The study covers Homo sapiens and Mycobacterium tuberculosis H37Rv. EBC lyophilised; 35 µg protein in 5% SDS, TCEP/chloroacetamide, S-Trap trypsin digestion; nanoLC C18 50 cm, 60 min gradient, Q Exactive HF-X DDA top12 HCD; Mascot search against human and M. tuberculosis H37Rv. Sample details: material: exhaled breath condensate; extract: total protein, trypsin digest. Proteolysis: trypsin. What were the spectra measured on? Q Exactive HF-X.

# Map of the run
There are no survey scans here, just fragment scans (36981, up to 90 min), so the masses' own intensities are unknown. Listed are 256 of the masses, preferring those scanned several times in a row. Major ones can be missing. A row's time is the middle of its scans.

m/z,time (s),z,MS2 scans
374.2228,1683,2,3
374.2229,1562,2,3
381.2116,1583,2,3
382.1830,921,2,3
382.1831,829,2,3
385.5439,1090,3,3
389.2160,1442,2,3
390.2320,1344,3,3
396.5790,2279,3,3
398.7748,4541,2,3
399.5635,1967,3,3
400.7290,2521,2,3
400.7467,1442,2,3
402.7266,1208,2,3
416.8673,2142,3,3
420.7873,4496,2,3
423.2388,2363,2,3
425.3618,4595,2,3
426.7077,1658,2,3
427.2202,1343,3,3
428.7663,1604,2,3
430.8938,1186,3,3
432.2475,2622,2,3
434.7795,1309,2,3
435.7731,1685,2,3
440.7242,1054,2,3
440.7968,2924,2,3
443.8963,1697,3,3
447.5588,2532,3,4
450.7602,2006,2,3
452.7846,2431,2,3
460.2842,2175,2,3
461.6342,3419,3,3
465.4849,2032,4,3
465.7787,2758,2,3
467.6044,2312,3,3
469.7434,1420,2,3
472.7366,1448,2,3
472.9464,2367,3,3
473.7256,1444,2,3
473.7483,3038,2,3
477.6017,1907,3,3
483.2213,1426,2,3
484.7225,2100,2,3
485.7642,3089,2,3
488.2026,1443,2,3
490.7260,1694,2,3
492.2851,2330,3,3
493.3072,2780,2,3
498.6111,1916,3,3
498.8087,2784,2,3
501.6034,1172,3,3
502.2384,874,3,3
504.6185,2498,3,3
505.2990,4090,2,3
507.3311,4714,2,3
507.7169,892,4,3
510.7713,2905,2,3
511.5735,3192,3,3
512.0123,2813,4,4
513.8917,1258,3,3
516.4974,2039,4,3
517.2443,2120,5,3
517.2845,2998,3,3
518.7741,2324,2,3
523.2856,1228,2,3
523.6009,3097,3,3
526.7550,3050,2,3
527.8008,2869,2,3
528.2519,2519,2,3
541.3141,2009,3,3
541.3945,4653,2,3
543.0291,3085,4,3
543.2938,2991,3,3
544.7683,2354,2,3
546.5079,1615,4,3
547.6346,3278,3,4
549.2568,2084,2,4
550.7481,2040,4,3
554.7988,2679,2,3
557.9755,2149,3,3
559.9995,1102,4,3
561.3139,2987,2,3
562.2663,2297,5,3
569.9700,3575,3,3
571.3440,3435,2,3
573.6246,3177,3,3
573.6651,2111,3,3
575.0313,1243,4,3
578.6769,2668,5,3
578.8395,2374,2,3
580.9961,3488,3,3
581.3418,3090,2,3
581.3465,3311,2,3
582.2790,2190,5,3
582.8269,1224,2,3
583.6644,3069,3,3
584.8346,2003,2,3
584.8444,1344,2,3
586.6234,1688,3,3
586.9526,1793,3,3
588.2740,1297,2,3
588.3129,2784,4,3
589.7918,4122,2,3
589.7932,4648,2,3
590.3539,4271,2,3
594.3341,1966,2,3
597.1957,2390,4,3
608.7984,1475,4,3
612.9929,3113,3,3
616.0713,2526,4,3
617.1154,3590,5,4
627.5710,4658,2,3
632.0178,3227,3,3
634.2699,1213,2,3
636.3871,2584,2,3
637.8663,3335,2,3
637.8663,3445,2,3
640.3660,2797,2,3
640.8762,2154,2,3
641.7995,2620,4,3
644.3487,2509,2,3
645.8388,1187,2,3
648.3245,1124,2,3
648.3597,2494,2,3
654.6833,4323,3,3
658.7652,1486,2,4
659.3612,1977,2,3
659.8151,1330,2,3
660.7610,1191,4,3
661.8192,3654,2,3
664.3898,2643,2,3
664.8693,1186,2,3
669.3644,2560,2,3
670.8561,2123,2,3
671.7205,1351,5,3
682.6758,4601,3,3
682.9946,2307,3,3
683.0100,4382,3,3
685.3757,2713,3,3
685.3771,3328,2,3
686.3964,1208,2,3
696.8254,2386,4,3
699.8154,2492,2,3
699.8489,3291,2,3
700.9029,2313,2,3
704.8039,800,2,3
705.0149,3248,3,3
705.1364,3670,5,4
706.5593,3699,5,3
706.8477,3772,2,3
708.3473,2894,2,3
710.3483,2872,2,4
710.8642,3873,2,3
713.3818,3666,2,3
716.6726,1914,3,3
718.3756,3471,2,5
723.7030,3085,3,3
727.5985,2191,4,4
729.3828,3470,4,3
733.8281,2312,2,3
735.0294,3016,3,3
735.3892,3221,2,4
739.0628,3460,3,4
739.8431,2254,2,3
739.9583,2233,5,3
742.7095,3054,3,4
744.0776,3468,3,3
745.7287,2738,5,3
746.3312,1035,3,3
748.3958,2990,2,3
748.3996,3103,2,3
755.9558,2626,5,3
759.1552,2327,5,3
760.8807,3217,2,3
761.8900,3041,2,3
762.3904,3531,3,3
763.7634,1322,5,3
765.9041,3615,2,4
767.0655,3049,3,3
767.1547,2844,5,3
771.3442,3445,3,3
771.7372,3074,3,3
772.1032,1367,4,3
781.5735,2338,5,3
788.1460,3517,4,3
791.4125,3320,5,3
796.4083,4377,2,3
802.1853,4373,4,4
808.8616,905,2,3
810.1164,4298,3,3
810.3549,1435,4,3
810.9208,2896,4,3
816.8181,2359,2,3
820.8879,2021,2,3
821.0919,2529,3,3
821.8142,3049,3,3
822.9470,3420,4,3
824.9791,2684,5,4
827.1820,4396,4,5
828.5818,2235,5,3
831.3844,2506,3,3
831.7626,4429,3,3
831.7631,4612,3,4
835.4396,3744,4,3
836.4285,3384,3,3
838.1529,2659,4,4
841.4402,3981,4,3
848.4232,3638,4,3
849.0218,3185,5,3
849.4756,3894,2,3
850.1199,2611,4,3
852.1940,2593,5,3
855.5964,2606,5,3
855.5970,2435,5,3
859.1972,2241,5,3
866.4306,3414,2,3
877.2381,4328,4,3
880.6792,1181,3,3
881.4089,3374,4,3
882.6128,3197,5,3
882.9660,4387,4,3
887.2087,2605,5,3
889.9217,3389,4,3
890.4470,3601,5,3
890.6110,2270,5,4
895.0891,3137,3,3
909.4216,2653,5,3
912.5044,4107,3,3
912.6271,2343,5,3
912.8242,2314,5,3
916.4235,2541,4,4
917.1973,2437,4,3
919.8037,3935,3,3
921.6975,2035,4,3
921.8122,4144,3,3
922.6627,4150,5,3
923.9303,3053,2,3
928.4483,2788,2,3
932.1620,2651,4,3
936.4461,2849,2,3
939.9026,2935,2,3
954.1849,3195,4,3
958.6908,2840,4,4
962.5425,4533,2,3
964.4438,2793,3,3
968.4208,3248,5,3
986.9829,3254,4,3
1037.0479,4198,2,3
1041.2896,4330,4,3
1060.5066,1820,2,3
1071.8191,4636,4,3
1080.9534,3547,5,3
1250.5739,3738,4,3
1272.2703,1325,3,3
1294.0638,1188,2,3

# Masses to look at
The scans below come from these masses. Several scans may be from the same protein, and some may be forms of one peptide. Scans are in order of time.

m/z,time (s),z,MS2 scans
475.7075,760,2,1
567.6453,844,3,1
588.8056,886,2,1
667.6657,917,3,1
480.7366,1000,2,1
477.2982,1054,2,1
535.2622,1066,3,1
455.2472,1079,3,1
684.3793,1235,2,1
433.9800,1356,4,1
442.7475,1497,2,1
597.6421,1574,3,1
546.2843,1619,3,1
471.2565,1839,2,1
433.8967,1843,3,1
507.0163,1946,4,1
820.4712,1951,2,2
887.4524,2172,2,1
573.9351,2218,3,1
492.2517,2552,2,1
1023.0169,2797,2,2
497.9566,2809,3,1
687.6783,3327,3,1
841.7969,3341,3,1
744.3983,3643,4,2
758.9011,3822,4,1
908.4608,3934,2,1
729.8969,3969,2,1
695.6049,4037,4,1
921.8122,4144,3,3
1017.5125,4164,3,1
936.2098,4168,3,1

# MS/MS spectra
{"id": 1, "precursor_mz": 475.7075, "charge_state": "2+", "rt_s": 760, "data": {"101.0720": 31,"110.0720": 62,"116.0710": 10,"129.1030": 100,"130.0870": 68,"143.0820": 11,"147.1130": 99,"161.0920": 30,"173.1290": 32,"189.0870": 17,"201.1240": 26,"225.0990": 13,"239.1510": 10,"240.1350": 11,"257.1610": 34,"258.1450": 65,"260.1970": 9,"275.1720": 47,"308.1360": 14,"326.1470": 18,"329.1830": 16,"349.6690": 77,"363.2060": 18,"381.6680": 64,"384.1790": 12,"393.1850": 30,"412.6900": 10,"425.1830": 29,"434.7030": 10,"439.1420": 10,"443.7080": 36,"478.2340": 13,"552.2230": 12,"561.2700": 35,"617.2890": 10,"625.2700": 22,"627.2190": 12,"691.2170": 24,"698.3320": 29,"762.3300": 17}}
Top hit: TSHM[+15.9949]DCIK
Chance of being right: 0.99
Alternative assignments: nothing close
Interpreted peaks: immonium H at 110.0720; y1-H2O at 129.1030; y1-NH3 at 130.0870; y1 at 147.1130; a2 at 161.0920; b2 at 189.0870; int SH at 225.0990; y2 at 260.1970; b3-H2O at 308.1360; b3 at 326.1470; y6-CH4SO 2+ at 349.6690; y3 at 363.2060; y6 2+ at 381.6680; y7-CH4SO 2+ at 393.1850; y7 2+ at 425.1830; precursor-CH4SO 2+ at 443.7080; y4 at 478.2340; y5-CH4SO at 561.2700; y5 at 625.2700; b6-CH4SO at 627.2190; b6 at 691.2170; y6-CH4SO at 698.3320; y6 at 762.3300

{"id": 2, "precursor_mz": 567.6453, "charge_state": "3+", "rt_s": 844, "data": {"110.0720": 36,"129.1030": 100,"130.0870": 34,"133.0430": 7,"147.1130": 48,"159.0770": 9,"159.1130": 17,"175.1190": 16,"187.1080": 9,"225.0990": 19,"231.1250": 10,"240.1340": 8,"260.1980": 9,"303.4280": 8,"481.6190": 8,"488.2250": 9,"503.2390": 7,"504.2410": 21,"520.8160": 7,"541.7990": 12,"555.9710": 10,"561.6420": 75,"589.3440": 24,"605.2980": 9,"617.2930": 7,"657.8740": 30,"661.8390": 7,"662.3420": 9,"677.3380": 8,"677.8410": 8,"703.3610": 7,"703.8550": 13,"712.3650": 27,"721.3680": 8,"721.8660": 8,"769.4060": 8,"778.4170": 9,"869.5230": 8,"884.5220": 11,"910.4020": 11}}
Top hit: EEKHHRPGQQITLK
Chance of being right: 0.90
Alternative assignments: nothing close
Interpreted peaks: immonium H at 110.0720; y1-H2O at 129.1030; y1-NH3 at 130.0870; y1 at 147.1130; y2 at 260.1980; y12 3+ at 481.6190; y9 2+ at 520.8160; precursor-H2O 3+ at 561.6420; y10 2+ at 589.3440; b10-H2O 2+ at 605.2980; y11 2+ at 657.8740; b11-H2O 2+ at 661.8390; b11-H2O 2+ M+1 at 662.3420; b12-H2O 2+ at 712.3650; b12 2+ at 721.3680; b12 2+ M+1 at 721.8660; y8 at 884.5220

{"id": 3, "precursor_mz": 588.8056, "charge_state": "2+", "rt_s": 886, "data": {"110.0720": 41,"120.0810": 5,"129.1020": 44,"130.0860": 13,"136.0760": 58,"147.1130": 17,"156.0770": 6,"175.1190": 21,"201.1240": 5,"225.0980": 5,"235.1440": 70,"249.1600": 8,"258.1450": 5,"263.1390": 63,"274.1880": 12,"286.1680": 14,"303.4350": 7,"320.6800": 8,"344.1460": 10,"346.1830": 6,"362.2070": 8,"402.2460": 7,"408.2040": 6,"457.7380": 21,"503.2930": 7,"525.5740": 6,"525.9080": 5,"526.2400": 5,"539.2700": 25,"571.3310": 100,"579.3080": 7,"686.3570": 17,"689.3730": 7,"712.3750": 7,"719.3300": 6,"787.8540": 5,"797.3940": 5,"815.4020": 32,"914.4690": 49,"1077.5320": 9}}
Top hit: VYVEDPKGNR
Chance of being right: 0.99
Alternative assignments: nothing close
Interpreted peaks: immonium Y at 136.0760; y1 at 175.1190; a2 at 235.1440; b2 at 263.1390; y5 2+ at 286.1680; int VED at 344.1460; y3 at 346.1830; b3 at 362.2070; y7 2+ at 408.2040; y8 2+ at 457.7380; y9 2+ at 539.2700; y5 at 571.3310; y6 at 686.3570; y7-H2O at 797.3940; y7 at 815.4020; y8 at 914.4690; y9 at 1077.5320

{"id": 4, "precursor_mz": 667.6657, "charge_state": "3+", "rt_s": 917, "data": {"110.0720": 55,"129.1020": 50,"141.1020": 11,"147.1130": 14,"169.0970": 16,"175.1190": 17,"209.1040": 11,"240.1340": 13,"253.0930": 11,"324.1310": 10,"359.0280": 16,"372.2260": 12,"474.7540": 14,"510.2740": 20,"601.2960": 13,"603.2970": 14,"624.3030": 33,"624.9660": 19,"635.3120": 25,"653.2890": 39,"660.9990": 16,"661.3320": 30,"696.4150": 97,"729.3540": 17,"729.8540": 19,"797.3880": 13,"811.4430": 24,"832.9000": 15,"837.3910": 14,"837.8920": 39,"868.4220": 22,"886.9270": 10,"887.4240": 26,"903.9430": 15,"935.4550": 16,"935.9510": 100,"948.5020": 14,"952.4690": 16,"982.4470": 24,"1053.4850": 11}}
Top hit: PPAAATDTAADAHDPARPGAK
Chance of being right: 0.99
Alternative assignments: nothing close
Interpreted peaks: immonium H at 110.0720; y1-H2O at 129.1020; int PA-CO at 141.1020; y1 at 147.1130; int PA at 169.0970; int AH at 209.1040; int PAA at 240.1340; int HD at 253.0930; int DAH at 324.1310; y4 at 372.2260; y9 2+ at 474.7540; y10 2+ at 510.2740; b7 at 624.3030; y20 3+ at 635.3120; b14 2+ at 653.2890; y7 at 696.4150; y16 2+ at 797.3880; y8 at 811.4430; y17 2+ at 832.9000; y18 2+ at 868.4220; y19 2+ at 903.9430; y9 at 948.5020; y20 2+ at 952.4690; b11 at 982.4470; b12 at 1053.4850

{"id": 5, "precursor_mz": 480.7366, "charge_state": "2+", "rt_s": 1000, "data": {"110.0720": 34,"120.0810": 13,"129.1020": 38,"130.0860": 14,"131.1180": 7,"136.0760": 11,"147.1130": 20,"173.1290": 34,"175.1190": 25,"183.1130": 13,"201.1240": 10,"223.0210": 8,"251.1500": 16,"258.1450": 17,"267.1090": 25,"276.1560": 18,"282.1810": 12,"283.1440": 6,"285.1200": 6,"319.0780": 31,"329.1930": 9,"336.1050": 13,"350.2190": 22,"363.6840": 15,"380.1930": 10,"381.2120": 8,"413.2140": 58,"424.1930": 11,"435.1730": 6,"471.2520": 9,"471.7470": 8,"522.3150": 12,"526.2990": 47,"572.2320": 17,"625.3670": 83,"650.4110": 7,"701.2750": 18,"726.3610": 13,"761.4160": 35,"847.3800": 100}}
Top hit: LC[+119.0041]VLHEK
Chance of being right: 0.90
Alternative assignments: nothing close
Interpreted peaks: immonium H at 110.0720; y1-H2O at 129.1020; y1-NH3 at 130.0860; y1 at 147.1130; int LH at 251.1500; y2-H2O at 258.1450; int HE at 267.1090; y2 at 276.1560; b2 at 336.1050; int VLH at 350.2190; int LHE at 380.1930; y3 at 413.2140; y6 2+ at 424.1930; b3 at 435.1730; y4 at 526.2990; int C[+119.0041]VLH at 572.2320; y5 at 625.3670; y6 at 847.3800

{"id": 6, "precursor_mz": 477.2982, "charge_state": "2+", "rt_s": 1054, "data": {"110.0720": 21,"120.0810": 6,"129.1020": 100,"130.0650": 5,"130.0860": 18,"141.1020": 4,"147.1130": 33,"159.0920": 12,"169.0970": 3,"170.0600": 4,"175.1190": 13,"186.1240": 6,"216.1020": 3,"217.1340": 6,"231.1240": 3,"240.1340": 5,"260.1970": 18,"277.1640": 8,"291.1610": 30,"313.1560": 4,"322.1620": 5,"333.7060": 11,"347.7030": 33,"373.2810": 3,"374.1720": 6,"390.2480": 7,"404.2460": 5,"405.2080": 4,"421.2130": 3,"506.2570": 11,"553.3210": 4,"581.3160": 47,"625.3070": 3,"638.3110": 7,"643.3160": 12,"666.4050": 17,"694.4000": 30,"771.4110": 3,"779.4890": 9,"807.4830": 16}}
Top hit: SRLSHLIK
Chance of being right: 0.90
Alternative assignments: nothing close
Interpreted peaks: immonium H at 110.0720; y1-H2O at 129.1020; y1-NH3 at 130.0860; y1 at 147.1130; y2 at 260.1970; b5 2+ at 291.1610; b6 2+ at 347.7030; y3 at 373.2810; b7 2+ at 404.2460; a5 at 553.3210; b5 at 581.3160; a6 at 666.4050; b6 at 694.4000; a7 at 779.4890; b7 at 807.4830
Further peaks fit a co-eluting peptide: GKWEKPFEMKHTTER, charge 4, m/z 476.74; its peaks: y1 at 175.1190; b2 at 186.1240; y3 at 405.2080; y4 at 506.2570; y5 at 643.3160; y6 at 771.4110

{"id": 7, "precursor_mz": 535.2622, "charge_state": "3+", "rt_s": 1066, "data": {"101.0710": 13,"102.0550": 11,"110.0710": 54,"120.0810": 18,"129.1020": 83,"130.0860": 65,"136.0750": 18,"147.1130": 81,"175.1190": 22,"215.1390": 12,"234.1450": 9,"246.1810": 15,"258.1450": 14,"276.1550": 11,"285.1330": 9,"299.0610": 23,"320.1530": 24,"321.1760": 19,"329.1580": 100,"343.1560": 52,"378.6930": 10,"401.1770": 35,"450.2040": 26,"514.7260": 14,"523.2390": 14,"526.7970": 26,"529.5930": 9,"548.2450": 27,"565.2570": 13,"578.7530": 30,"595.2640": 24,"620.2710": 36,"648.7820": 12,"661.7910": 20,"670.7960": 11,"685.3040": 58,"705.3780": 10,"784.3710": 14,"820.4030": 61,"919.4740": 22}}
Top hit: ERDFHVDEQTTVK
Chance of being right: 0.98
Alternative assignments: nothing close
Interpreted peaks: immonium Q at 101.0710; a1 at 102.0550; immonium H at 110.0710; immonium F at 120.0810; y1-H2O at 129.1020; y1-NH3 at 130.0860; y1 at 147.1130; y2 at 246.1810; int FH at 285.1330; b5 2+ at 343.1560; b3 at 401.1770; b7 2+ at 450.2040; b8 2+ at 514.7260; b4 at 548.2450; b9 2+ at 578.7530; b10-H2O 2+ at 620.2710; b11-H2O 2+ at 670.7960; b5 at 685.3040; y6 at 705.3780; b6 at 784.3710; y7 at 820.4030; y8 at 919.4740

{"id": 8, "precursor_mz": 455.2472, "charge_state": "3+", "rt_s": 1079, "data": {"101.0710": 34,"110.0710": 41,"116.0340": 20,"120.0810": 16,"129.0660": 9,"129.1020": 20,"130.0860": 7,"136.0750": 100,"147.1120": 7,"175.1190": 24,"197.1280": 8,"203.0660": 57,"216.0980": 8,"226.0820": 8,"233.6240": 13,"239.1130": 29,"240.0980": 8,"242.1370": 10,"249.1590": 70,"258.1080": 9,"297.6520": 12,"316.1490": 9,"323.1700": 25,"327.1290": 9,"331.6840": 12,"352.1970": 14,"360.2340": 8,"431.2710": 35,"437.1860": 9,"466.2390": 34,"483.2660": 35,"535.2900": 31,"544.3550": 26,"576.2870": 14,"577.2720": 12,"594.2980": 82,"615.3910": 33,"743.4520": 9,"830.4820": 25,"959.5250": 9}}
Top hit: YIQESQALAK[+57.0215]R
Chance of being right: 0.90
Alternative assignments: nothing close
Interpreted peaks: immonium Q at 101.0710; immonium Y at 136.0750; y1 at 175.1190; a2 at 249.1590; y2 at 360.2340; y3 at 431.2710; y9-H2O 2+ at 535.2900; y4 at 544.3550; y5 at 615.3910; y6 at 743.4520; y7 at 830.4820; y8 at 959.5250

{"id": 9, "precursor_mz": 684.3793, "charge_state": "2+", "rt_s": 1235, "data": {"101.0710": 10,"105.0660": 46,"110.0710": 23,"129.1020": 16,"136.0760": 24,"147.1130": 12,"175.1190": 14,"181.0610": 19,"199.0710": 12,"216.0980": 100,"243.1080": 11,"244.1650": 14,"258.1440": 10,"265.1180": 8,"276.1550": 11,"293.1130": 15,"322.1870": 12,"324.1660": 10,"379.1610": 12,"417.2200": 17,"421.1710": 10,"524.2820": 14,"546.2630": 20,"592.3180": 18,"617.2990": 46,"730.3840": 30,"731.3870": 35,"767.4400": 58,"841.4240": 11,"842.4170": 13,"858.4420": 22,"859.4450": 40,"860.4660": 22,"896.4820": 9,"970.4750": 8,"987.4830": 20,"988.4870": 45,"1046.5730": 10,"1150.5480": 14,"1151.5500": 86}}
Top hit: ALHK[+58.0055]AALTIDEK
Chance of being right: 0.40
Alternative assignments: something unlisted [0.60]
Interpreted peaks: immonium H at 110.0710; y1-H2O at 129.1020; y1 at 147.1130; y2-H2O at 258.1440; y2 at 276.1550; b3 at 322.1870; y10 2+ at 592.3180; y8 at 860.4660; y9 at 1046.5730

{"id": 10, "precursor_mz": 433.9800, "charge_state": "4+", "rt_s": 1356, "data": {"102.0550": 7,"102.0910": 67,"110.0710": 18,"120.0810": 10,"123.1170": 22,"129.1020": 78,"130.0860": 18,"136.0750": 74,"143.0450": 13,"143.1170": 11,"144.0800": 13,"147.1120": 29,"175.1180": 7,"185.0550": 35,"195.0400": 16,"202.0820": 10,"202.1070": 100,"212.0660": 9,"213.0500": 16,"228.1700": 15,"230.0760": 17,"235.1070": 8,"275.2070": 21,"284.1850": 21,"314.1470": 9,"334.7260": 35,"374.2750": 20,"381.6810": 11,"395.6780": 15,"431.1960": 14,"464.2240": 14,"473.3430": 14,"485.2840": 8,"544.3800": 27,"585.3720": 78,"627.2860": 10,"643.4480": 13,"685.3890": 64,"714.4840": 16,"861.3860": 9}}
Top hit: DNPQTHYYAVAVVKK
Chance of being right: 0.99
Alternative assignments: nothing close
Interpreted peaks: immonium H at 110.0710; y1-H2O at 129.1020; y1-NH3 at 130.0860; immonium Y at 136.0750; y1 at 147.1120; a2 at 202.0820; b2-H2O at 212.0660; b2-NH3 at 213.0500; b2 at 230.0760; y2 at 275.2070; y3 at 374.2750; int PQTH at 464.2240; y4 at 473.3430; y5 at 544.3800; int PQTHY at 627.2860; y6 at 643.4480; y7 at 714.4840

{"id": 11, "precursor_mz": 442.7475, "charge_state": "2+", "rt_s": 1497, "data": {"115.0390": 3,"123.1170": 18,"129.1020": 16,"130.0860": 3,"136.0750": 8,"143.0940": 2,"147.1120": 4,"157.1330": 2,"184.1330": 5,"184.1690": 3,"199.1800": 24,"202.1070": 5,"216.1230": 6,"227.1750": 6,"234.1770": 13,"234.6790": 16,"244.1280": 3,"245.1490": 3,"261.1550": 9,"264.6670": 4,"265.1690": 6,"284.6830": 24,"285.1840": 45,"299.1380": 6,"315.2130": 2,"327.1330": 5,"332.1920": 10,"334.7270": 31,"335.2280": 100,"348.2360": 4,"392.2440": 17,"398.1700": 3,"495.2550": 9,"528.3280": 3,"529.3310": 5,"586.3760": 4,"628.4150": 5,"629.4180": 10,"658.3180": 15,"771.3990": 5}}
Top hit: LLYYANK
Chance of being right: 0.99
Alternative assignments: nothing close
Interpreted peaks: y1-H2O at 129.1020; y1-NH3 at 130.0860; immonium Y at 136.0750; y1 at 147.1120; a2 at 199.1800; b2 at 227.1750; y2-NH3 at 244.1280; y2 at 261.1550; y3 at 332.1920; int YYA at 398.1700; y4 at 495.2550; y5 at 658.3180; y6 at 771.3990

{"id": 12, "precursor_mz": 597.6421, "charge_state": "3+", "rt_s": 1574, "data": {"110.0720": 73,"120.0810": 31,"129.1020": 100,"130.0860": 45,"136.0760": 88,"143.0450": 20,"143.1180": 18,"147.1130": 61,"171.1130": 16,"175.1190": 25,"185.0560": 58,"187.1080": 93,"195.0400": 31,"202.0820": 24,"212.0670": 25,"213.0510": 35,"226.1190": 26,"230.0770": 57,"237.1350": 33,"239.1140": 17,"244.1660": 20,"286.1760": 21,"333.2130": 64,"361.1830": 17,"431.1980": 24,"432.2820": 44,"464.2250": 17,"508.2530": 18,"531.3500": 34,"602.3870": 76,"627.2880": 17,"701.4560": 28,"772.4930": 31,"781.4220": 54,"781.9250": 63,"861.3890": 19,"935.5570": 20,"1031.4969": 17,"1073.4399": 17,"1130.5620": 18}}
Relative to scan 10, the neutral mass is about 58.01 Da heavier. The peaks in common include that scan's b2 and y1. Shifted by that mass: that scan's y2 to 333.2130, y3 to 432.2820, y4 to 531.3500, y5 to 602.3870, y6 to 701.4560.
Top hit: DNPQTHYYAVAVVK[+58.0055]K
Chance of being right: 0.75
Alternative assignments: something unlisted [0.25]
Interpreted peaks: immonium H at 110.0720; y1-H2O at 129.1020; y1-NH3 at 130.0860; immonium Y at 136.0760; int AV-CO at 143.1180; y1 at 147.1130; int AV at 171.1130; a2 at 202.0820; b2-H2O at 212.0670; b2-NH3 at 213.0510; int PQ at 226.1190; b2 at 230.0770; int TH at 239.1140; int VK[+58.0055] at 286.1760; y2 at 333.2130; y3 at 432.2820; int PQTH at 464.2250; y4 at 531.3500; y5 at 602.3870; int PQTHY at 627.2880; y6 at 701.4560; y7 at 772.4930; y13 2+ at 781.4220; y13 2+ M+1 at 781.9250; y8 at 935.5570; b9-NH3 at 1073.4399

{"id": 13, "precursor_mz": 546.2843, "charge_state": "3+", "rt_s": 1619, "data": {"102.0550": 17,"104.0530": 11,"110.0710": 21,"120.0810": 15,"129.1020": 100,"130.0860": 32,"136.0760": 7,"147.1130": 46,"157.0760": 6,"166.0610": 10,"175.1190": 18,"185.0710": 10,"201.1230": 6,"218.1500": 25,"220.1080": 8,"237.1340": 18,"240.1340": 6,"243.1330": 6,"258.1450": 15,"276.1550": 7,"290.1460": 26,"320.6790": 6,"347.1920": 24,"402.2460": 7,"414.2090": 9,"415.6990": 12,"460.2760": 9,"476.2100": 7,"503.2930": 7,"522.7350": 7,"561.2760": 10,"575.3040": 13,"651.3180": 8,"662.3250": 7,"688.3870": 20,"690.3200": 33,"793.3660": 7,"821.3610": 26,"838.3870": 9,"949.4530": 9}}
Top hit: RQEFEMKIEVEAK
Chance of being right: 0.99
Alternative assignments: nothing close
Interpreted peaks: immonium E at 102.0550; immonium M at 104.0530; immonium F at 120.0810; y1-H2O at 129.1020; y1-NH3 at 130.0860; y1 at 147.1130; y2-NH3 at 201.1230; y2 at 218.1500; int IE at 243.1330; y3 at 347.1920; b3 at 414.2090; b4 at 561.2760; y5 at 575.3040; a5 at 662.3250; y6 at 688.3870; b5 at 690.3200; a6 at 793.3660; b6 at 821.3610; b7 at 949.4530

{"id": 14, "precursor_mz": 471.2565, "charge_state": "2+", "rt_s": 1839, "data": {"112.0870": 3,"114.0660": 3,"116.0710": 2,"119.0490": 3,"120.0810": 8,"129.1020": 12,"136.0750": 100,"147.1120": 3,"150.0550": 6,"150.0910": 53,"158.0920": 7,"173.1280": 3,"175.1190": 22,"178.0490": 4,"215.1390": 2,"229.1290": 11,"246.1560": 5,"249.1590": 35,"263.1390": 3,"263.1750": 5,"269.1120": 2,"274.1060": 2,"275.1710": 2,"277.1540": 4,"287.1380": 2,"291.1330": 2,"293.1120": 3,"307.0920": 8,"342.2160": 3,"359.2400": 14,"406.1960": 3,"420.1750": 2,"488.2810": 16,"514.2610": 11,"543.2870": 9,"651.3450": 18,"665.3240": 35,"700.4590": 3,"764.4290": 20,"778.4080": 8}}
Top hit: unassigned

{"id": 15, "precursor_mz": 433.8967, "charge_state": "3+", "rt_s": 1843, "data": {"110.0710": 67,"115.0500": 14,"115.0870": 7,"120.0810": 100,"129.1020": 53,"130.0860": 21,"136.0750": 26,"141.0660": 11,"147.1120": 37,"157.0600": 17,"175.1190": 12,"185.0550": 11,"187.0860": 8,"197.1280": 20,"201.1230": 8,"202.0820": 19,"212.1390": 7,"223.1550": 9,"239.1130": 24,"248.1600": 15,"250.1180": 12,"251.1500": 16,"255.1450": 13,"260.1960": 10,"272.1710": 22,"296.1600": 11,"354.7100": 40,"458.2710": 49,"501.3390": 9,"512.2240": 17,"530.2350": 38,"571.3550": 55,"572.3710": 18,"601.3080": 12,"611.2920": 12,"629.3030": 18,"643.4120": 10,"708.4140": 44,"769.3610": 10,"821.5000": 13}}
Top hit: SNNYLHLSVPR
Chance of being right: 0.99
Alternative assignments: nothing close
Interpreted peaks: immonium H at 110.0710; immonium Y at 136.0750; y1 at 175.1190; b2-NH3 at 185.0550; int VP at 197.1280; int LS at 201.1230; b2 at 202.0820; int LH-CO at 223.1550; int LH at 251.1500; y2-NH3 at 255.1450; y2 at 272.1710; y6 2+ at 354.7100; y4 at 458.2710; y5 at 571.3550; y6 at 708.4140; y7 at 821.5000

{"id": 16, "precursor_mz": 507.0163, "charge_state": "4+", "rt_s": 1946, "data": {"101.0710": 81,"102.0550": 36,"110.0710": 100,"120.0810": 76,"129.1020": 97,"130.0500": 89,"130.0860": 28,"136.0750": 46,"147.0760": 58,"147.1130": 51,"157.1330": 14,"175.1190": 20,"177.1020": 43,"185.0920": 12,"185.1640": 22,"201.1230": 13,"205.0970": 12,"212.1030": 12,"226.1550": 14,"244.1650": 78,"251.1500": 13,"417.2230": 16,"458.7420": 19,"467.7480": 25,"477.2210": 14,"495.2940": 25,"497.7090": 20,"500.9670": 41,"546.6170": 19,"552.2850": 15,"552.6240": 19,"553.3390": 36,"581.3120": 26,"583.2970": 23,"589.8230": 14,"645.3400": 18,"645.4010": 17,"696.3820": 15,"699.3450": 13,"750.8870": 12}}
Top hit: GFQHLLHTLNQPNHQLQ
Chance of being right: 0.99
Alternative assignments: nothing close
Interpreted peaks: immonium Q at 101.0710; immonium H at 110.0710; immonium F at 120.0810; y1-NH3 at 130.0500; y1 at 147.0760; a2 at 177.1020; b2 at 205.0970; int PN at 212.1030; int HL at 251.1500; b7 2+ at 417.2230; b8-H2O 2+ at 458.7420; b8 2+ at 467.7480; int QPNH at 477.2210; b14 3+ at 546.6170; b10 2+ at 581.3120; b5 at 583.2970; b11 2+ at 645.3400; b6 at 696.3820; b13 2+ at 750.8870

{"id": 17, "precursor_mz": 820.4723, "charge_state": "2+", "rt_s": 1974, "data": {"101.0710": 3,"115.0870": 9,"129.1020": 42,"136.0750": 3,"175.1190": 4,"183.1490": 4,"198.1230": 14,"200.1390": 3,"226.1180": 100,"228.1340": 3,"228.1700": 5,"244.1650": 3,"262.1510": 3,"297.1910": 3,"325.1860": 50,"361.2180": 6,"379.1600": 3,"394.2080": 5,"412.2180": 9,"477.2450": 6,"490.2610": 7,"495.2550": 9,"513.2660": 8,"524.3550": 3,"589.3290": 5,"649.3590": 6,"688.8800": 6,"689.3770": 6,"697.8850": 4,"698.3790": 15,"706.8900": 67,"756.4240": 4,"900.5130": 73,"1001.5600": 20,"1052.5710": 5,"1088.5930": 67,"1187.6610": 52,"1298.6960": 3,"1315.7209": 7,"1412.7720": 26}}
Top hit: KVPQVSTPTLVEVSR
Chance of being right: 0.99
Alternative assignments: nothing close
Interpreted peaks: immonium Q at 101.0710; y1 at 175.1190; int PQ-CO at 198.1230; int QV-CO at 200.1390; int PQ at 226.1180; int QV at 228.1340; b2 at 228.1700; y2 at 262.1510; int VPQ at 325.1860; y3 at 361.2180; int PQVS at 412.2180; y4 at 490.2610; int PQVST at 513.2660; y5 at 589.3290; y12-H2O 2+ at 649.3590; y13-H2O 2+ at 697.8850; y13-NH3 2+ at 698.3790; y13 2+ at 706.8900; y14 2+ at 756.4240; y8 at 900.5130; y9 at 1001.5600; y10 at 1088.5930; y11 at 1187.6610; y12-NH3 at 1298.6960; y12 at 1315.7209; y13 at 1412.7720

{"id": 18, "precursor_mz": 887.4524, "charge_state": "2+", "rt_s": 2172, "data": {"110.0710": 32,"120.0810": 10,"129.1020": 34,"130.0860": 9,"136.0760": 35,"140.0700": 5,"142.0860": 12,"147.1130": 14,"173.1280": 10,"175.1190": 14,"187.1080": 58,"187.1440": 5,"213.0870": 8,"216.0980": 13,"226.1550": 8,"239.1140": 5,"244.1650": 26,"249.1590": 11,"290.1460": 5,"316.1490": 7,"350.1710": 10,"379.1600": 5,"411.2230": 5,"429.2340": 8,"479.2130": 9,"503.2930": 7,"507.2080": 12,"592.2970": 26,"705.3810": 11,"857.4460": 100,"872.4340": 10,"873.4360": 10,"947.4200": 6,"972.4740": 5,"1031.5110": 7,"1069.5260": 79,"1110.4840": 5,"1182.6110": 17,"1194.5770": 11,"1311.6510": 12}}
Top hit: LYK[+58.0055]ELPDPQESIQR
Chance of being right: 0.70
Alternative assignments: something unlisted [0.30]
Interpreted peaks: immonium Y at 136.0760; y1 at 175.1190; int PD at 213.0870; a2 at 249.1590; int K[+58.0055]E at 316.1490; int YK[+58.0055] at 350.1710; int K[+58.0055]EL-H2O at 411.2230; int K[+58.0055]EL at 429.2340; int YK[+58.0055]E at 479.2130; y4 at 503.2930; b4 at 592.2970; b5 at 705.3810; y7 at 857.4460; y8 at 972.4740; y9 at 1069.5260; y10 at 1182.6110; y11 at 1311.6510

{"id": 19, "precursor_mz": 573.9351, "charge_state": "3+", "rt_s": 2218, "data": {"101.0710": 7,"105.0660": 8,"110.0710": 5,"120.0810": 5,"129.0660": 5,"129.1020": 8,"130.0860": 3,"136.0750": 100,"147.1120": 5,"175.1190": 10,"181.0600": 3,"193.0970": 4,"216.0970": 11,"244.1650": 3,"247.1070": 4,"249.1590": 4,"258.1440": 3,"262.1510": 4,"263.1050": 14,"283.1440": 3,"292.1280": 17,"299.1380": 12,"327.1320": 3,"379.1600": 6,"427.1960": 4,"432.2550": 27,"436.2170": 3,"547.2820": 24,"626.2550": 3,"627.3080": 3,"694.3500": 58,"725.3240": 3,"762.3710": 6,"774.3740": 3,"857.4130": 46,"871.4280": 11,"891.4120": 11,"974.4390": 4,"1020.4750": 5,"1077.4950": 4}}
Top hit: no peptide assigned
Some peaks fit a peptide that may have been co-isolated: AGYYFDGISR, charge 2, m/z 574.77; its peaks: b2 at 129.0660; y1 at 175.1190; y2 at 262.1510; b3 at 292.1280; y4 at 432.2550; y5 at 547.2820; y6 at 694.3500; y7 at 857.4130; y8 at 1020.4750; y9 at 1077.4950

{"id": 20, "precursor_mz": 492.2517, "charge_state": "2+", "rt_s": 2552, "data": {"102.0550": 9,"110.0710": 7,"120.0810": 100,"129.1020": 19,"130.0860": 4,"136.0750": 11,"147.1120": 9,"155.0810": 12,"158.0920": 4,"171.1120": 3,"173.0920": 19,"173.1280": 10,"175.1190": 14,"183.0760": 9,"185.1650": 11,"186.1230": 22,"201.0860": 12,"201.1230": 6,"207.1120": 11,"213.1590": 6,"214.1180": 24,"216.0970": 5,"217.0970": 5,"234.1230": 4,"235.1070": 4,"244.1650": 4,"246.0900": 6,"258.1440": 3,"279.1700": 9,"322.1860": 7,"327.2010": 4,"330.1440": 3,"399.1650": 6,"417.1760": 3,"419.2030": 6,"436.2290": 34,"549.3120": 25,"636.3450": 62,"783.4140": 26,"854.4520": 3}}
Top hit: EAFSINFR
Chance of being right: 0.99
Alternative assignments: nothing close
Interpreted peaks: a1 at 102.0550; immonium F at 120.0810; y1-NH3 at 158.0920; a2 at 173.0920; int SI-CO at 173.1280; y1 at 175.1190; b2-H2O at 183.0760; b2 at 201.0860; int SI at 201.1230; int FS-CO at 207.1120; int FS-H2O at 217.0970; int FS at 235.1070; y2 at 322.1860; b3-H2O at 330.1440; b4-H2O at 417.1760; y3-NH3 at 419.2030; y3 at 436.2290; y4 at 549.3120; y5 at 636.3450; y6 at 783.4140; y7 at 854.4520

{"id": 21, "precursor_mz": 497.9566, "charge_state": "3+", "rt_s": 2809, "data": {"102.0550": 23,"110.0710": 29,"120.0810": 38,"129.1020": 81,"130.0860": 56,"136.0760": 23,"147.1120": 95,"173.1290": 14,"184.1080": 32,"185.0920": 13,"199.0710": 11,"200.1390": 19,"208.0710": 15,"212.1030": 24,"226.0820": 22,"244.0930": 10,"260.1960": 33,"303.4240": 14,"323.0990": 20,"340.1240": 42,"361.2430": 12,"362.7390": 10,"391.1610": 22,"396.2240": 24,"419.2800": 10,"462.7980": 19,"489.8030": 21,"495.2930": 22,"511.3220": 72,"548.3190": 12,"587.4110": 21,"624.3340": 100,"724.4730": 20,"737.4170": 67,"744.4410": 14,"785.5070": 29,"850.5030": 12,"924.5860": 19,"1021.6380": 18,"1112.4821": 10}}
Top hit: ENNLPSLHLITIK
Chance of being right: 0.99
Alternative assignments: nothing close
Interpreted peaks: a1 at 102.0550; immonium H at 110.0710; y1-H2O at 129.1020; y1-NH3 at 130.0860; y1 at 147.1120; int PS at 185.0920; b2-H2O at 226.0820; b2 at 244.0930; y2 at 260.1960; b3-H2O at 340.1240; y3 at 361.2430; y6 2+ at 362.7390; y7 2+ at 419.2800; y8 2+ at 462.7980; y9 2+ at 511.3220; int PSLHL at 548.3190; y5 at 587.4110; y6 at 724.4730; y8 at 924.5860; y9 at 1021.6380

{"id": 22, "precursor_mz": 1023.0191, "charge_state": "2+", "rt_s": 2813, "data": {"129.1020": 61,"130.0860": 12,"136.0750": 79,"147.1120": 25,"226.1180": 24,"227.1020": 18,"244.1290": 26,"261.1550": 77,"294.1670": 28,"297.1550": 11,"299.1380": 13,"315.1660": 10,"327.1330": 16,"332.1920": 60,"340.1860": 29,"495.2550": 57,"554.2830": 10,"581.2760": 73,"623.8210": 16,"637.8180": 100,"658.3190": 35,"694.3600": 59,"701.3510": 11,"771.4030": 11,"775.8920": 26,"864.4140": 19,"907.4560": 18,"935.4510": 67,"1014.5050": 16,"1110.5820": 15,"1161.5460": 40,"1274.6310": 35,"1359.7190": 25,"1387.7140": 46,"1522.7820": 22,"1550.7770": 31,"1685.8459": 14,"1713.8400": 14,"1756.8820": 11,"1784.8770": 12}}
Compared with scan 11, this peptide measures about 1160.54 Da heavier. Recurring here: that scan's y1, y2, y3, y4, y5 and y6. Shifted by that mass: scan 11's b2 to 1387.7140 (b11 here).
Top hit: RHPYFYAPELLYYANK
Chance of being right: 0.99
Alternative assignments: nothing close
Interpreted peaks: y1-H2O at 129.1020; y1-NH3 at 130.0860; immonium Y at 136.0750; y1 at 147.1120; int PE at 227.1020; y2-NH3 at 244.1290; y2 at 261.1550; b2 at 294.1670; int YY-CO at 299.1380; y3-NH3 at 315.1660; int YY at 327.1330; y3 at 332.1920; int PEL at 340.1860; y4 at 495.2550; b4 at 554.2830; b9 2+ at 581.2760; b10 2+ at 637.8180; y5 at 658.3190; b11 2+ at 694.3600; b5 at 701.3510; y6 at 771.4030; b12 2+ at 775.8920; b6 at 864.4140; a7 at 907.4560; b7 at 935.4510; precursor-NH3 2+ at 1014.5050; y9 at 1110.5820; b9 at 1161.5460; b10 at 1274.6310; a11 at 1359.7190; b11 at 1387.7140; a12 at 1522.7820; b12 at 1550.7770; a13 at 1685.8459; b13 at 1713.8400; a14 at 1756.8820; b14 at 1784.8770

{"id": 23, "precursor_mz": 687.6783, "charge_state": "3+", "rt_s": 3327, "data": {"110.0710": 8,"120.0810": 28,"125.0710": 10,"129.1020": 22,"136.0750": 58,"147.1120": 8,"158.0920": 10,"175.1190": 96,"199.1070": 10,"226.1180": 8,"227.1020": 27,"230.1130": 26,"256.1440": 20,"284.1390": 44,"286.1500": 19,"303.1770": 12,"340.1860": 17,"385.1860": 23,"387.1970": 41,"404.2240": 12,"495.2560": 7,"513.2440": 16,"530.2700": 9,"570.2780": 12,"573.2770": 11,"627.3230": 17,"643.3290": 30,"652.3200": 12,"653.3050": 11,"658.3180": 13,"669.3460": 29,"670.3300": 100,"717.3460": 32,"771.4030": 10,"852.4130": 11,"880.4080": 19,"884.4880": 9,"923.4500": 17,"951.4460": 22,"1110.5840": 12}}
Top hit: RH[+15.9949]PYFYAPELLYYANK
Chance of being right: 0.45
Alternative assignments: RHP[+15.9949]YFYAPELLYYANK [0.30]; something unlisted [0.25]
Interpreted peaks, taking the likeliest candidate: immonium H at 110.0710; immonium F at 120.0810; y1-H2O at 129.1020; immonium Y at 136.0750; y1 at 147.1120; int PEL at 340.1860; y4 at 495.2560; b4 at 570.2780; y5 at 658.3180; b5 at 717.3460; y6 at 771.4030; a6 at 852.4130; b6 at 880.4080; y7 at 884.4880; a7 at 923.4500; b7 at 951.4460; y9 at 1110.5840

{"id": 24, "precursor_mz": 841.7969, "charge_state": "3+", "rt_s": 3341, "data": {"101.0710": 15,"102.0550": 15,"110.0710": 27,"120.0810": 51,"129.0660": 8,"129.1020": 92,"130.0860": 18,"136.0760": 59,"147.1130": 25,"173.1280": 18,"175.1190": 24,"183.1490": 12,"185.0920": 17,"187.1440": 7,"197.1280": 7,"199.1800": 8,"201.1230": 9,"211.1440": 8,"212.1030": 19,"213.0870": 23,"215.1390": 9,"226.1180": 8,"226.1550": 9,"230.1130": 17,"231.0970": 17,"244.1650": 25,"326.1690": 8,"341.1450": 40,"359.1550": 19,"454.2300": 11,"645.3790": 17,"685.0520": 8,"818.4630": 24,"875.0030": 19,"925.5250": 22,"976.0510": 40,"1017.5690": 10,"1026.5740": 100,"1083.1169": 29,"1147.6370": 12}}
Top hit: GATEITTTITKLSFVTVDSNLRR
Chance of being right: 0.90
Alternative assignments: nothing close
Interpreted peaks: a2 at 101.0710; immonium E at 102.0550; immonium F at 120.0810; b2 at 129.0660; int LS-CO at 173.1280; y1 at 175.1190; int IT-CO at 187.1440; int IT-H2O at 197.1280; int LS at 201.1230; b3-H2O at 212.1030; int TE-H2O at 213.0870; int IT at 215.1390; b3 at 230.1130; int TE at 231.0970; b4-H2O at 341.1450; b4 at 359.1550; b5-H2O at 454.2300; y5 at 645.3790; y14 2+ at 818.4630; y15 2+ at 875.0030; y16 2+ at 925.5250; y17 2+ at 976.0510; y18-H2O 2+ at 1017.5690; y18 2+ at 1026.5740; y19 2+ at 1083.1169; y20 2+ at 1147.6370

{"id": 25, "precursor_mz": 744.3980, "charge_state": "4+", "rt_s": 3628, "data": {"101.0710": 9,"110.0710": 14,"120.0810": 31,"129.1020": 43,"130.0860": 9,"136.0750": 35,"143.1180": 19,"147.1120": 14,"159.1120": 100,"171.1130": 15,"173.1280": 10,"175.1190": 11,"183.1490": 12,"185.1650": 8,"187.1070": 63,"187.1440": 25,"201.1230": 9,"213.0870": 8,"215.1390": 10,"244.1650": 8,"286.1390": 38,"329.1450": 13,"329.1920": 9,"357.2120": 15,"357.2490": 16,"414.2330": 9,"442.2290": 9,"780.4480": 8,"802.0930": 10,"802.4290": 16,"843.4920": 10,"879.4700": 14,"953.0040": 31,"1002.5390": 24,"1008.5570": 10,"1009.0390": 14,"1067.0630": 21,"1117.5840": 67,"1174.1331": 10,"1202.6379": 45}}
Top hit: SVLGDVGITEVFSDRADLSGITKEQPLK
Chance of being right: 0.90
Alternative assignments: nothing close
Interpreted peaks: immonium Q at 101.0710; immonium F at 120.0810; y1-H2O at 129.1020; y1-NH3 at 130.0860; int LG-CO at 143.1180; y1 at 147.1120; a2 at 159.1120; int LG at 171.1130; int LS-CO at 173.1280; b2 at 187.1070; int IT-CO at 187.1440; int LS at 201.1230; int IT at 215.1390; int LGD at 286.1390; int GDVG at 329.1450; b4 at 357.2120; y3 at 357.2490; y22 3+ at 802.0930; y22 3+ M+1 at 802.4290; y7 at 843.4920; y16 2+ at 879.4700; y17 2+ at 953.0040; y18 2+ at 1002.5390; y19 2+ at 1067.0630; y20 2+ at 1117.5840; y21 2+ at 1174.1331; y22 2+ at 1202.6379

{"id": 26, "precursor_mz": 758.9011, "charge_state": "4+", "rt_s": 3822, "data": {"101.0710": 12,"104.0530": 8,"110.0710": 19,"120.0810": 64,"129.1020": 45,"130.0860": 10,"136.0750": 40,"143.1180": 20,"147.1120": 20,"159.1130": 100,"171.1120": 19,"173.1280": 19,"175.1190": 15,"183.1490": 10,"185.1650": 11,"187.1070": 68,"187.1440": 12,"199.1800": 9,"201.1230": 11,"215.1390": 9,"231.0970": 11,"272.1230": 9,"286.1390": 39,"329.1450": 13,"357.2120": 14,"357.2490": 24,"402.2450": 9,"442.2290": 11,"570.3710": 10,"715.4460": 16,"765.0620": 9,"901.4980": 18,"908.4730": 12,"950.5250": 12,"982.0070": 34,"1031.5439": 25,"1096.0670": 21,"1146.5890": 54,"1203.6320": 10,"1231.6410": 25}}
Top hit: SVLGDVGITEVFSDRADLSGITK[+58.0055]EQPLK
Chance of being right: 0.35
Alternative assignments: something unlisted [0.65]
Interpreted peaks: immonium Q at 101.0710; immonium F at 120.0810; y1-H2O at 129.1020; y1-NH3 at 130.0860; int LG-CO at 143.1180; y1 at 147.1120; a2 at 159.1130; int LG at 171.1120; int LS-CO at 173.1280; b2 at 187.1070; int IT-CO at 187.1440; int LS at 201.1230; int IT at 215.1390; int TE at 231.0970; int GDV at 272.1230; int LGD at 286.1390; int GDVG at 329.1450; b4 at 357.2120; y3 at 357.2490; y7 at 901.4980; y16 2+ at 908.4730; y17 2+ at 982.0070; y18 2+ at 1031.5439; y19 2+ at 1096.0670; y20 2+ at 1146.5890; y22 2+ at 1231.6410

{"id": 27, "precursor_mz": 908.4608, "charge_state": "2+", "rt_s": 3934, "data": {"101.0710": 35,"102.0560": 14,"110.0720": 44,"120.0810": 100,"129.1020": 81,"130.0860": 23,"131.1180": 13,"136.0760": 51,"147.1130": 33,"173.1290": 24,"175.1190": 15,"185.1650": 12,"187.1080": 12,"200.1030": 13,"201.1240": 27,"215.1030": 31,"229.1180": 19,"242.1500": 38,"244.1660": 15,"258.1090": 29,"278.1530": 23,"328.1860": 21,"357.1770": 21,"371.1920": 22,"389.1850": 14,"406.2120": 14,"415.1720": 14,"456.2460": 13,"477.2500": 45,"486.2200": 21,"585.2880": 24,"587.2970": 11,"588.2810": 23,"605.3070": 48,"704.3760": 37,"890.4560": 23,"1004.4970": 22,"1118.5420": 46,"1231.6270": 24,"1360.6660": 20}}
Top hit: VDLQEINNWVQAQMK
Chance of being right: 0.99
Alternative assignments: nothing close
Interpreted peaks: immonium Q at 101.0710; immonium E at 102.0560; y1-H2O at 129.1020; y1-NH3 at 130.0860; y1 at 147.1130; a2 at 187.1080; int QA at 200.1030; int DL-CO at 201.1240; b2 at 215.1030; int DL at 229.1180; int LQ at 242.1500; int QE at 258.1090; y2 at 278.1530; b3 at 328.1860; int DLQ at 357.1770; int LQE at 371.1920; y3-NH3 at 389.1850; y3 at 406.2120; int NNW at 415.1720; b4 at 456.2460; y4 at 477.2500; int DLQE at 486.2200; b5 at 585.2880; y5-NH3 at 588.2810; y5 at 605.3070; y6 at 704.3760; y7 at 890.4560; y8 at 1004.4970; y9 at 1118.5420; y10 at 1231.6270; y11 at 1360.6660

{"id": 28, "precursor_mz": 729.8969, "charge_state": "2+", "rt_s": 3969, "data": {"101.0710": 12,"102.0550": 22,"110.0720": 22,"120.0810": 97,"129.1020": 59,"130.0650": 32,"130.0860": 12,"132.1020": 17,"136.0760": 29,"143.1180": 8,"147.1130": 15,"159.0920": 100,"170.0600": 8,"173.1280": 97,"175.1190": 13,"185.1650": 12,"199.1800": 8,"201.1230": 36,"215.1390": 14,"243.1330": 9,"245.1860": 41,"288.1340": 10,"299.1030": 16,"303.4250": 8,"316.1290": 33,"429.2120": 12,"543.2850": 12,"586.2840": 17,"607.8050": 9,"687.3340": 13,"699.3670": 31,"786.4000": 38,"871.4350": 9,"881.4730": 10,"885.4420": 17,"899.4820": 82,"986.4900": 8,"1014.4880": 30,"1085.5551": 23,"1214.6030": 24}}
Top hit: TVGGKEDVIWELL
Chance of being right: 0.99
Alternative assignments: nothing close
Interpreted peaks: immonium E at 102.0550; y1 at 132.1020; immonium W at 159.0920; a2 at 173.1280; b2 at 201.1230; int EL-CO at 215.1390; int EL at 243.1330; y2 at 245.1860; int WE-CO at 288.1340; int WE at 316.1290; int IWE at 429.2120; b10 2+ at 543.2850; b11 2+ at 607.8050; b7 at 687.3340; b8 at 786.4000; b9-H2O at 881.4730; b9 at 899.4820; b10 at 1085.5551; b11 at 1214.6030

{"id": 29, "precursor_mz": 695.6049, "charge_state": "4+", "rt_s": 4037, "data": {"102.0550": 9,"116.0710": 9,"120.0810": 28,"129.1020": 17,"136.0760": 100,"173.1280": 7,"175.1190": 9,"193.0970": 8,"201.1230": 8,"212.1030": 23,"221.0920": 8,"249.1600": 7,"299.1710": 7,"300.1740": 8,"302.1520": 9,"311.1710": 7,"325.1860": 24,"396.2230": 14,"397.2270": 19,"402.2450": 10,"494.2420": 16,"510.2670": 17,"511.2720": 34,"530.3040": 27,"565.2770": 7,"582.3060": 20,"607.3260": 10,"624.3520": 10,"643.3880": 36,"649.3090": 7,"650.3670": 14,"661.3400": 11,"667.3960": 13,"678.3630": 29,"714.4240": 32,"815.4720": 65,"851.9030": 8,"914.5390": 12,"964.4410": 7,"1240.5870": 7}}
Top hit: IPSKM[+15.9949]DFELYLGYEYVTALQNLR
Chance of being right: 0.90
Alternative assignments: nothing close
Interpreted peaks: immonium E at 102.0550; immonium F at 120.0810; immonium Y at 136.0760; int VT-CO at 173.1280; y1 at 175.1190; int GY-CO at 193.0970; int VT at 201.1230; int GY at 221.0920; y3 at 402.2450; y4 at 530.3040; y5 at 643.3880; y6 at 714.4240; y7 at 815.4720; b14 2+ at 851.9030; y8 at 914.5390; b8 at 964.4410; b10 at 1240.5870

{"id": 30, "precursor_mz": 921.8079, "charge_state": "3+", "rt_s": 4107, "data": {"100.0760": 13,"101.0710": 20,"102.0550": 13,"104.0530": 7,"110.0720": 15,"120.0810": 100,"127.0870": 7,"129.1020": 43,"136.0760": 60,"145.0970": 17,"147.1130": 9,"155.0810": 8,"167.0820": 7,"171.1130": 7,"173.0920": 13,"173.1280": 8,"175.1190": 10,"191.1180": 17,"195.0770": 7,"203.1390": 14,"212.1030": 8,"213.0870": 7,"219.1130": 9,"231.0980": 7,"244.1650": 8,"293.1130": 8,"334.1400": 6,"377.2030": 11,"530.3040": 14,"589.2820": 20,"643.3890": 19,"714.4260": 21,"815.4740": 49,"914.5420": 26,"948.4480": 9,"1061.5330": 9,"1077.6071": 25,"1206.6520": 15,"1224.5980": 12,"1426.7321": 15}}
Against scan 29, the neutral mass is about 15.99 Da lighter. Shared peaks include that scan's y1, y4, y5, y6, y7 and y8. Moved by the same mass: that scan's b8 to 948.4480, b10 to 1224.5980.
Top hit: IPSKMDFELYLGYEYVTALQNLR
Chance of being right: 0.99
Alternative assignments: nothing close
Interpreted peaks: immonium Q at 101.0710; immonium E at 102.0550; immonium M at 104.0530; immonium F at 120.0810; immonium Y at 136.0760; int TA-CO at 145.0970; int TA-H2O at 155.0810; int LG at 171.1130; int TA at 173.0920; y1 at 175.1190; int YE at 293.1130; y4 at 530.3040; y5 at 643.3890; y6 at 714.4260; y7 at 815.4740; y8 at 914.5420; b8 at 948.4480; b9 at 1061.5330; y9 at 1077.6071; y10 at 1206.6520; b10 at 1224.5980; y12 at 1426.7321

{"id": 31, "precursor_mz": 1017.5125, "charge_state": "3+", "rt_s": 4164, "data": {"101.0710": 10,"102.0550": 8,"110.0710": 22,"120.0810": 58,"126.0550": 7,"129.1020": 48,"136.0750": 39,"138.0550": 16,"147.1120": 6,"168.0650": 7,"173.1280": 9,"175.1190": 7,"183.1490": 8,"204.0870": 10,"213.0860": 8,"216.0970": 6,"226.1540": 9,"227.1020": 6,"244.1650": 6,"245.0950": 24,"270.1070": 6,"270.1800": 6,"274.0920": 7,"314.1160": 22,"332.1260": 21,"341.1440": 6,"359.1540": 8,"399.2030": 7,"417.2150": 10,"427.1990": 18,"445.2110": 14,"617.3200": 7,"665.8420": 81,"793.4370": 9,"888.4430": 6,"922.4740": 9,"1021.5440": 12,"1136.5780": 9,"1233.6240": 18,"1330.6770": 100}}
Top hit: GTEAVGSTFLEAIPM[+15.9949]SLPPDVEFNRPFL
Chance of being right: 0.80
Alternative assignments: GTEAVGSTFLEAIP[+15.9949]MSLPPDVEFNRPFL [0.10]
Interpreted peaks, taking the likeliest candidate: immonium E at 102.0550; immonium F at 120.0810; int PD at 213.0860; int PM[+15.9949] at 245.0950; b3-H2O at 270.1070; int PM[+15.9949]S-H2O at 314.1160; int PM[+15.9949]S at 332.1260; b4-H2O at 341.1440; b4 at 359.1540; int IPM[+15.9949]S at 445.2110; y10 2+ at 617.3200; y11 2+ at 665.8420; y6 at 793.4370; y7 at 922.4740; y8 at 1021.5440; y9 at 1136.5780; y10 at 1233.6240; y11 at 1330.6770

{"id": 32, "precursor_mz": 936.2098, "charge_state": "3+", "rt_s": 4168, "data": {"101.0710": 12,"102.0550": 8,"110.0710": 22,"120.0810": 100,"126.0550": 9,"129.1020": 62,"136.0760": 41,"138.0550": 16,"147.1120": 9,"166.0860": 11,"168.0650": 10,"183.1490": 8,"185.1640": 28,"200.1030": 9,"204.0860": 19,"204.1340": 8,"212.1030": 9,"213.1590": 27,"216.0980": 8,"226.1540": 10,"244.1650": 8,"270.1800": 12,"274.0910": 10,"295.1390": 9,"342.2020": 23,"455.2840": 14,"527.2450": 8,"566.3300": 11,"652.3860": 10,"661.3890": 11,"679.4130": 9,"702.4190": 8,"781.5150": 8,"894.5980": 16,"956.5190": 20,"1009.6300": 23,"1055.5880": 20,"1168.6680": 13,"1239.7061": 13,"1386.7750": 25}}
Top hit: IVELVKVLDPNTVFALVNYISFKGK
Chance of being right: 0.99
Alternative assignments: nothing close
Interpreted peaks: immonium E at 102.0550; immonium F at 120.0810; y1-H2O at 129.1020; immonium Y at 136.0760; y1 at 147.1120; a2 at 185.1640; y2 at 204.1340; int PN at 212.1030; b2 at 213.1590; int NT at 216.0980; b3 at 342.2020; b4 at 455.2840; y5 at 566.3300; b12-H2O 2+ at 652.3860; b12 2+ at 661.3890; y6 at 679.4130; b7 at 781.5150; b8 at 894.5980; y8 at 956.5190; b9 at 1009.6300; y9 at 1055.5880; y10 at 1168.6680; y11 at 1239.7061; y12 at 1386.7750

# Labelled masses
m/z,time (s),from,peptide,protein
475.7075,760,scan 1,TSHM[+15.9949]DCIK,-
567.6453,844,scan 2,EEKHHRPGQQITLK,-
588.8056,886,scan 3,VYVEDPKGNR,-
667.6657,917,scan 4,PPAAATDTAADAHDPARPGAK,-
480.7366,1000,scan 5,LC[+119.0041]VLHEK,ALB
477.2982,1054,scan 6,SRLSHLIK,-
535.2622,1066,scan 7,ERDFHVDEQTTVK,-
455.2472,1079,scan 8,YIQESQALAK[+57.0215]R,-
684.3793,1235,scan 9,ALHK[+58.0055]AALTIDEK (only a guess),-
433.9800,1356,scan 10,DNPQTHYYAVAVVKK,-
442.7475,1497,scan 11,LLYYANK,-
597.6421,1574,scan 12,DNPQTHYYAVAVVK[+58.0055]K (uncertain),-
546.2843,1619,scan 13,RQEFEMKIEVEAK,-
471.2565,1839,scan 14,unlabelled,-
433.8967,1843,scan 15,SNNYLHLSVPR,-
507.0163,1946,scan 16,GFQHLLHTLNQPNHQLQ,-
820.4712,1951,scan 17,KVPQVSTPTLVEVSR,ALB
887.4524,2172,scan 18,LYK[+58.0055]ELPDPQESIQR (uncertain),-
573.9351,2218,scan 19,unlabelled,-
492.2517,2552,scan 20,EAFSINFR,-
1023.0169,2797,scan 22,RHPYFYAPELLYYANK,-
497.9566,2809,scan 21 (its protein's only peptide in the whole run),ENNLPSLHLITIK,PCDH12 (rests on one peptide)
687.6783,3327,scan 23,RH[+15.9949]PYFYAPELLYYANK (only a guess),-
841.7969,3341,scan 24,GATEITTTITKLSFVTVDSNLRR,-
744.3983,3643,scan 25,SVLGDVGITEVFSDRADLSGITKEQPLK,-
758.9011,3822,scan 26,SVLGDVGITEVFSDRADLSGITK[+58.0055]EQPLK (only a guess),-
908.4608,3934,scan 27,VDLQEINNWVQAQMK,-
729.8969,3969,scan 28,TVGGKEDVIWELL,-
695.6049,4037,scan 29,IPSKM[+15.9949]DFELYLGYEYVTALQNLR,-
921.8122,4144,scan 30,IPSKMDFELYLGYEYVTALQNLR,-
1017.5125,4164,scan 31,GTEAVGSTFLEAIPM[+15.9949]SLPPDVEFNRPFL (site uncertain),-
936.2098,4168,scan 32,IVELVKVLDPNTVFALVNYISFKGK,-

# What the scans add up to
- Scans 5 and 17: 2 peptides of Albumin (ALB, P02768). These scans cover residues 438-452 and 484-490 of its 609 residues.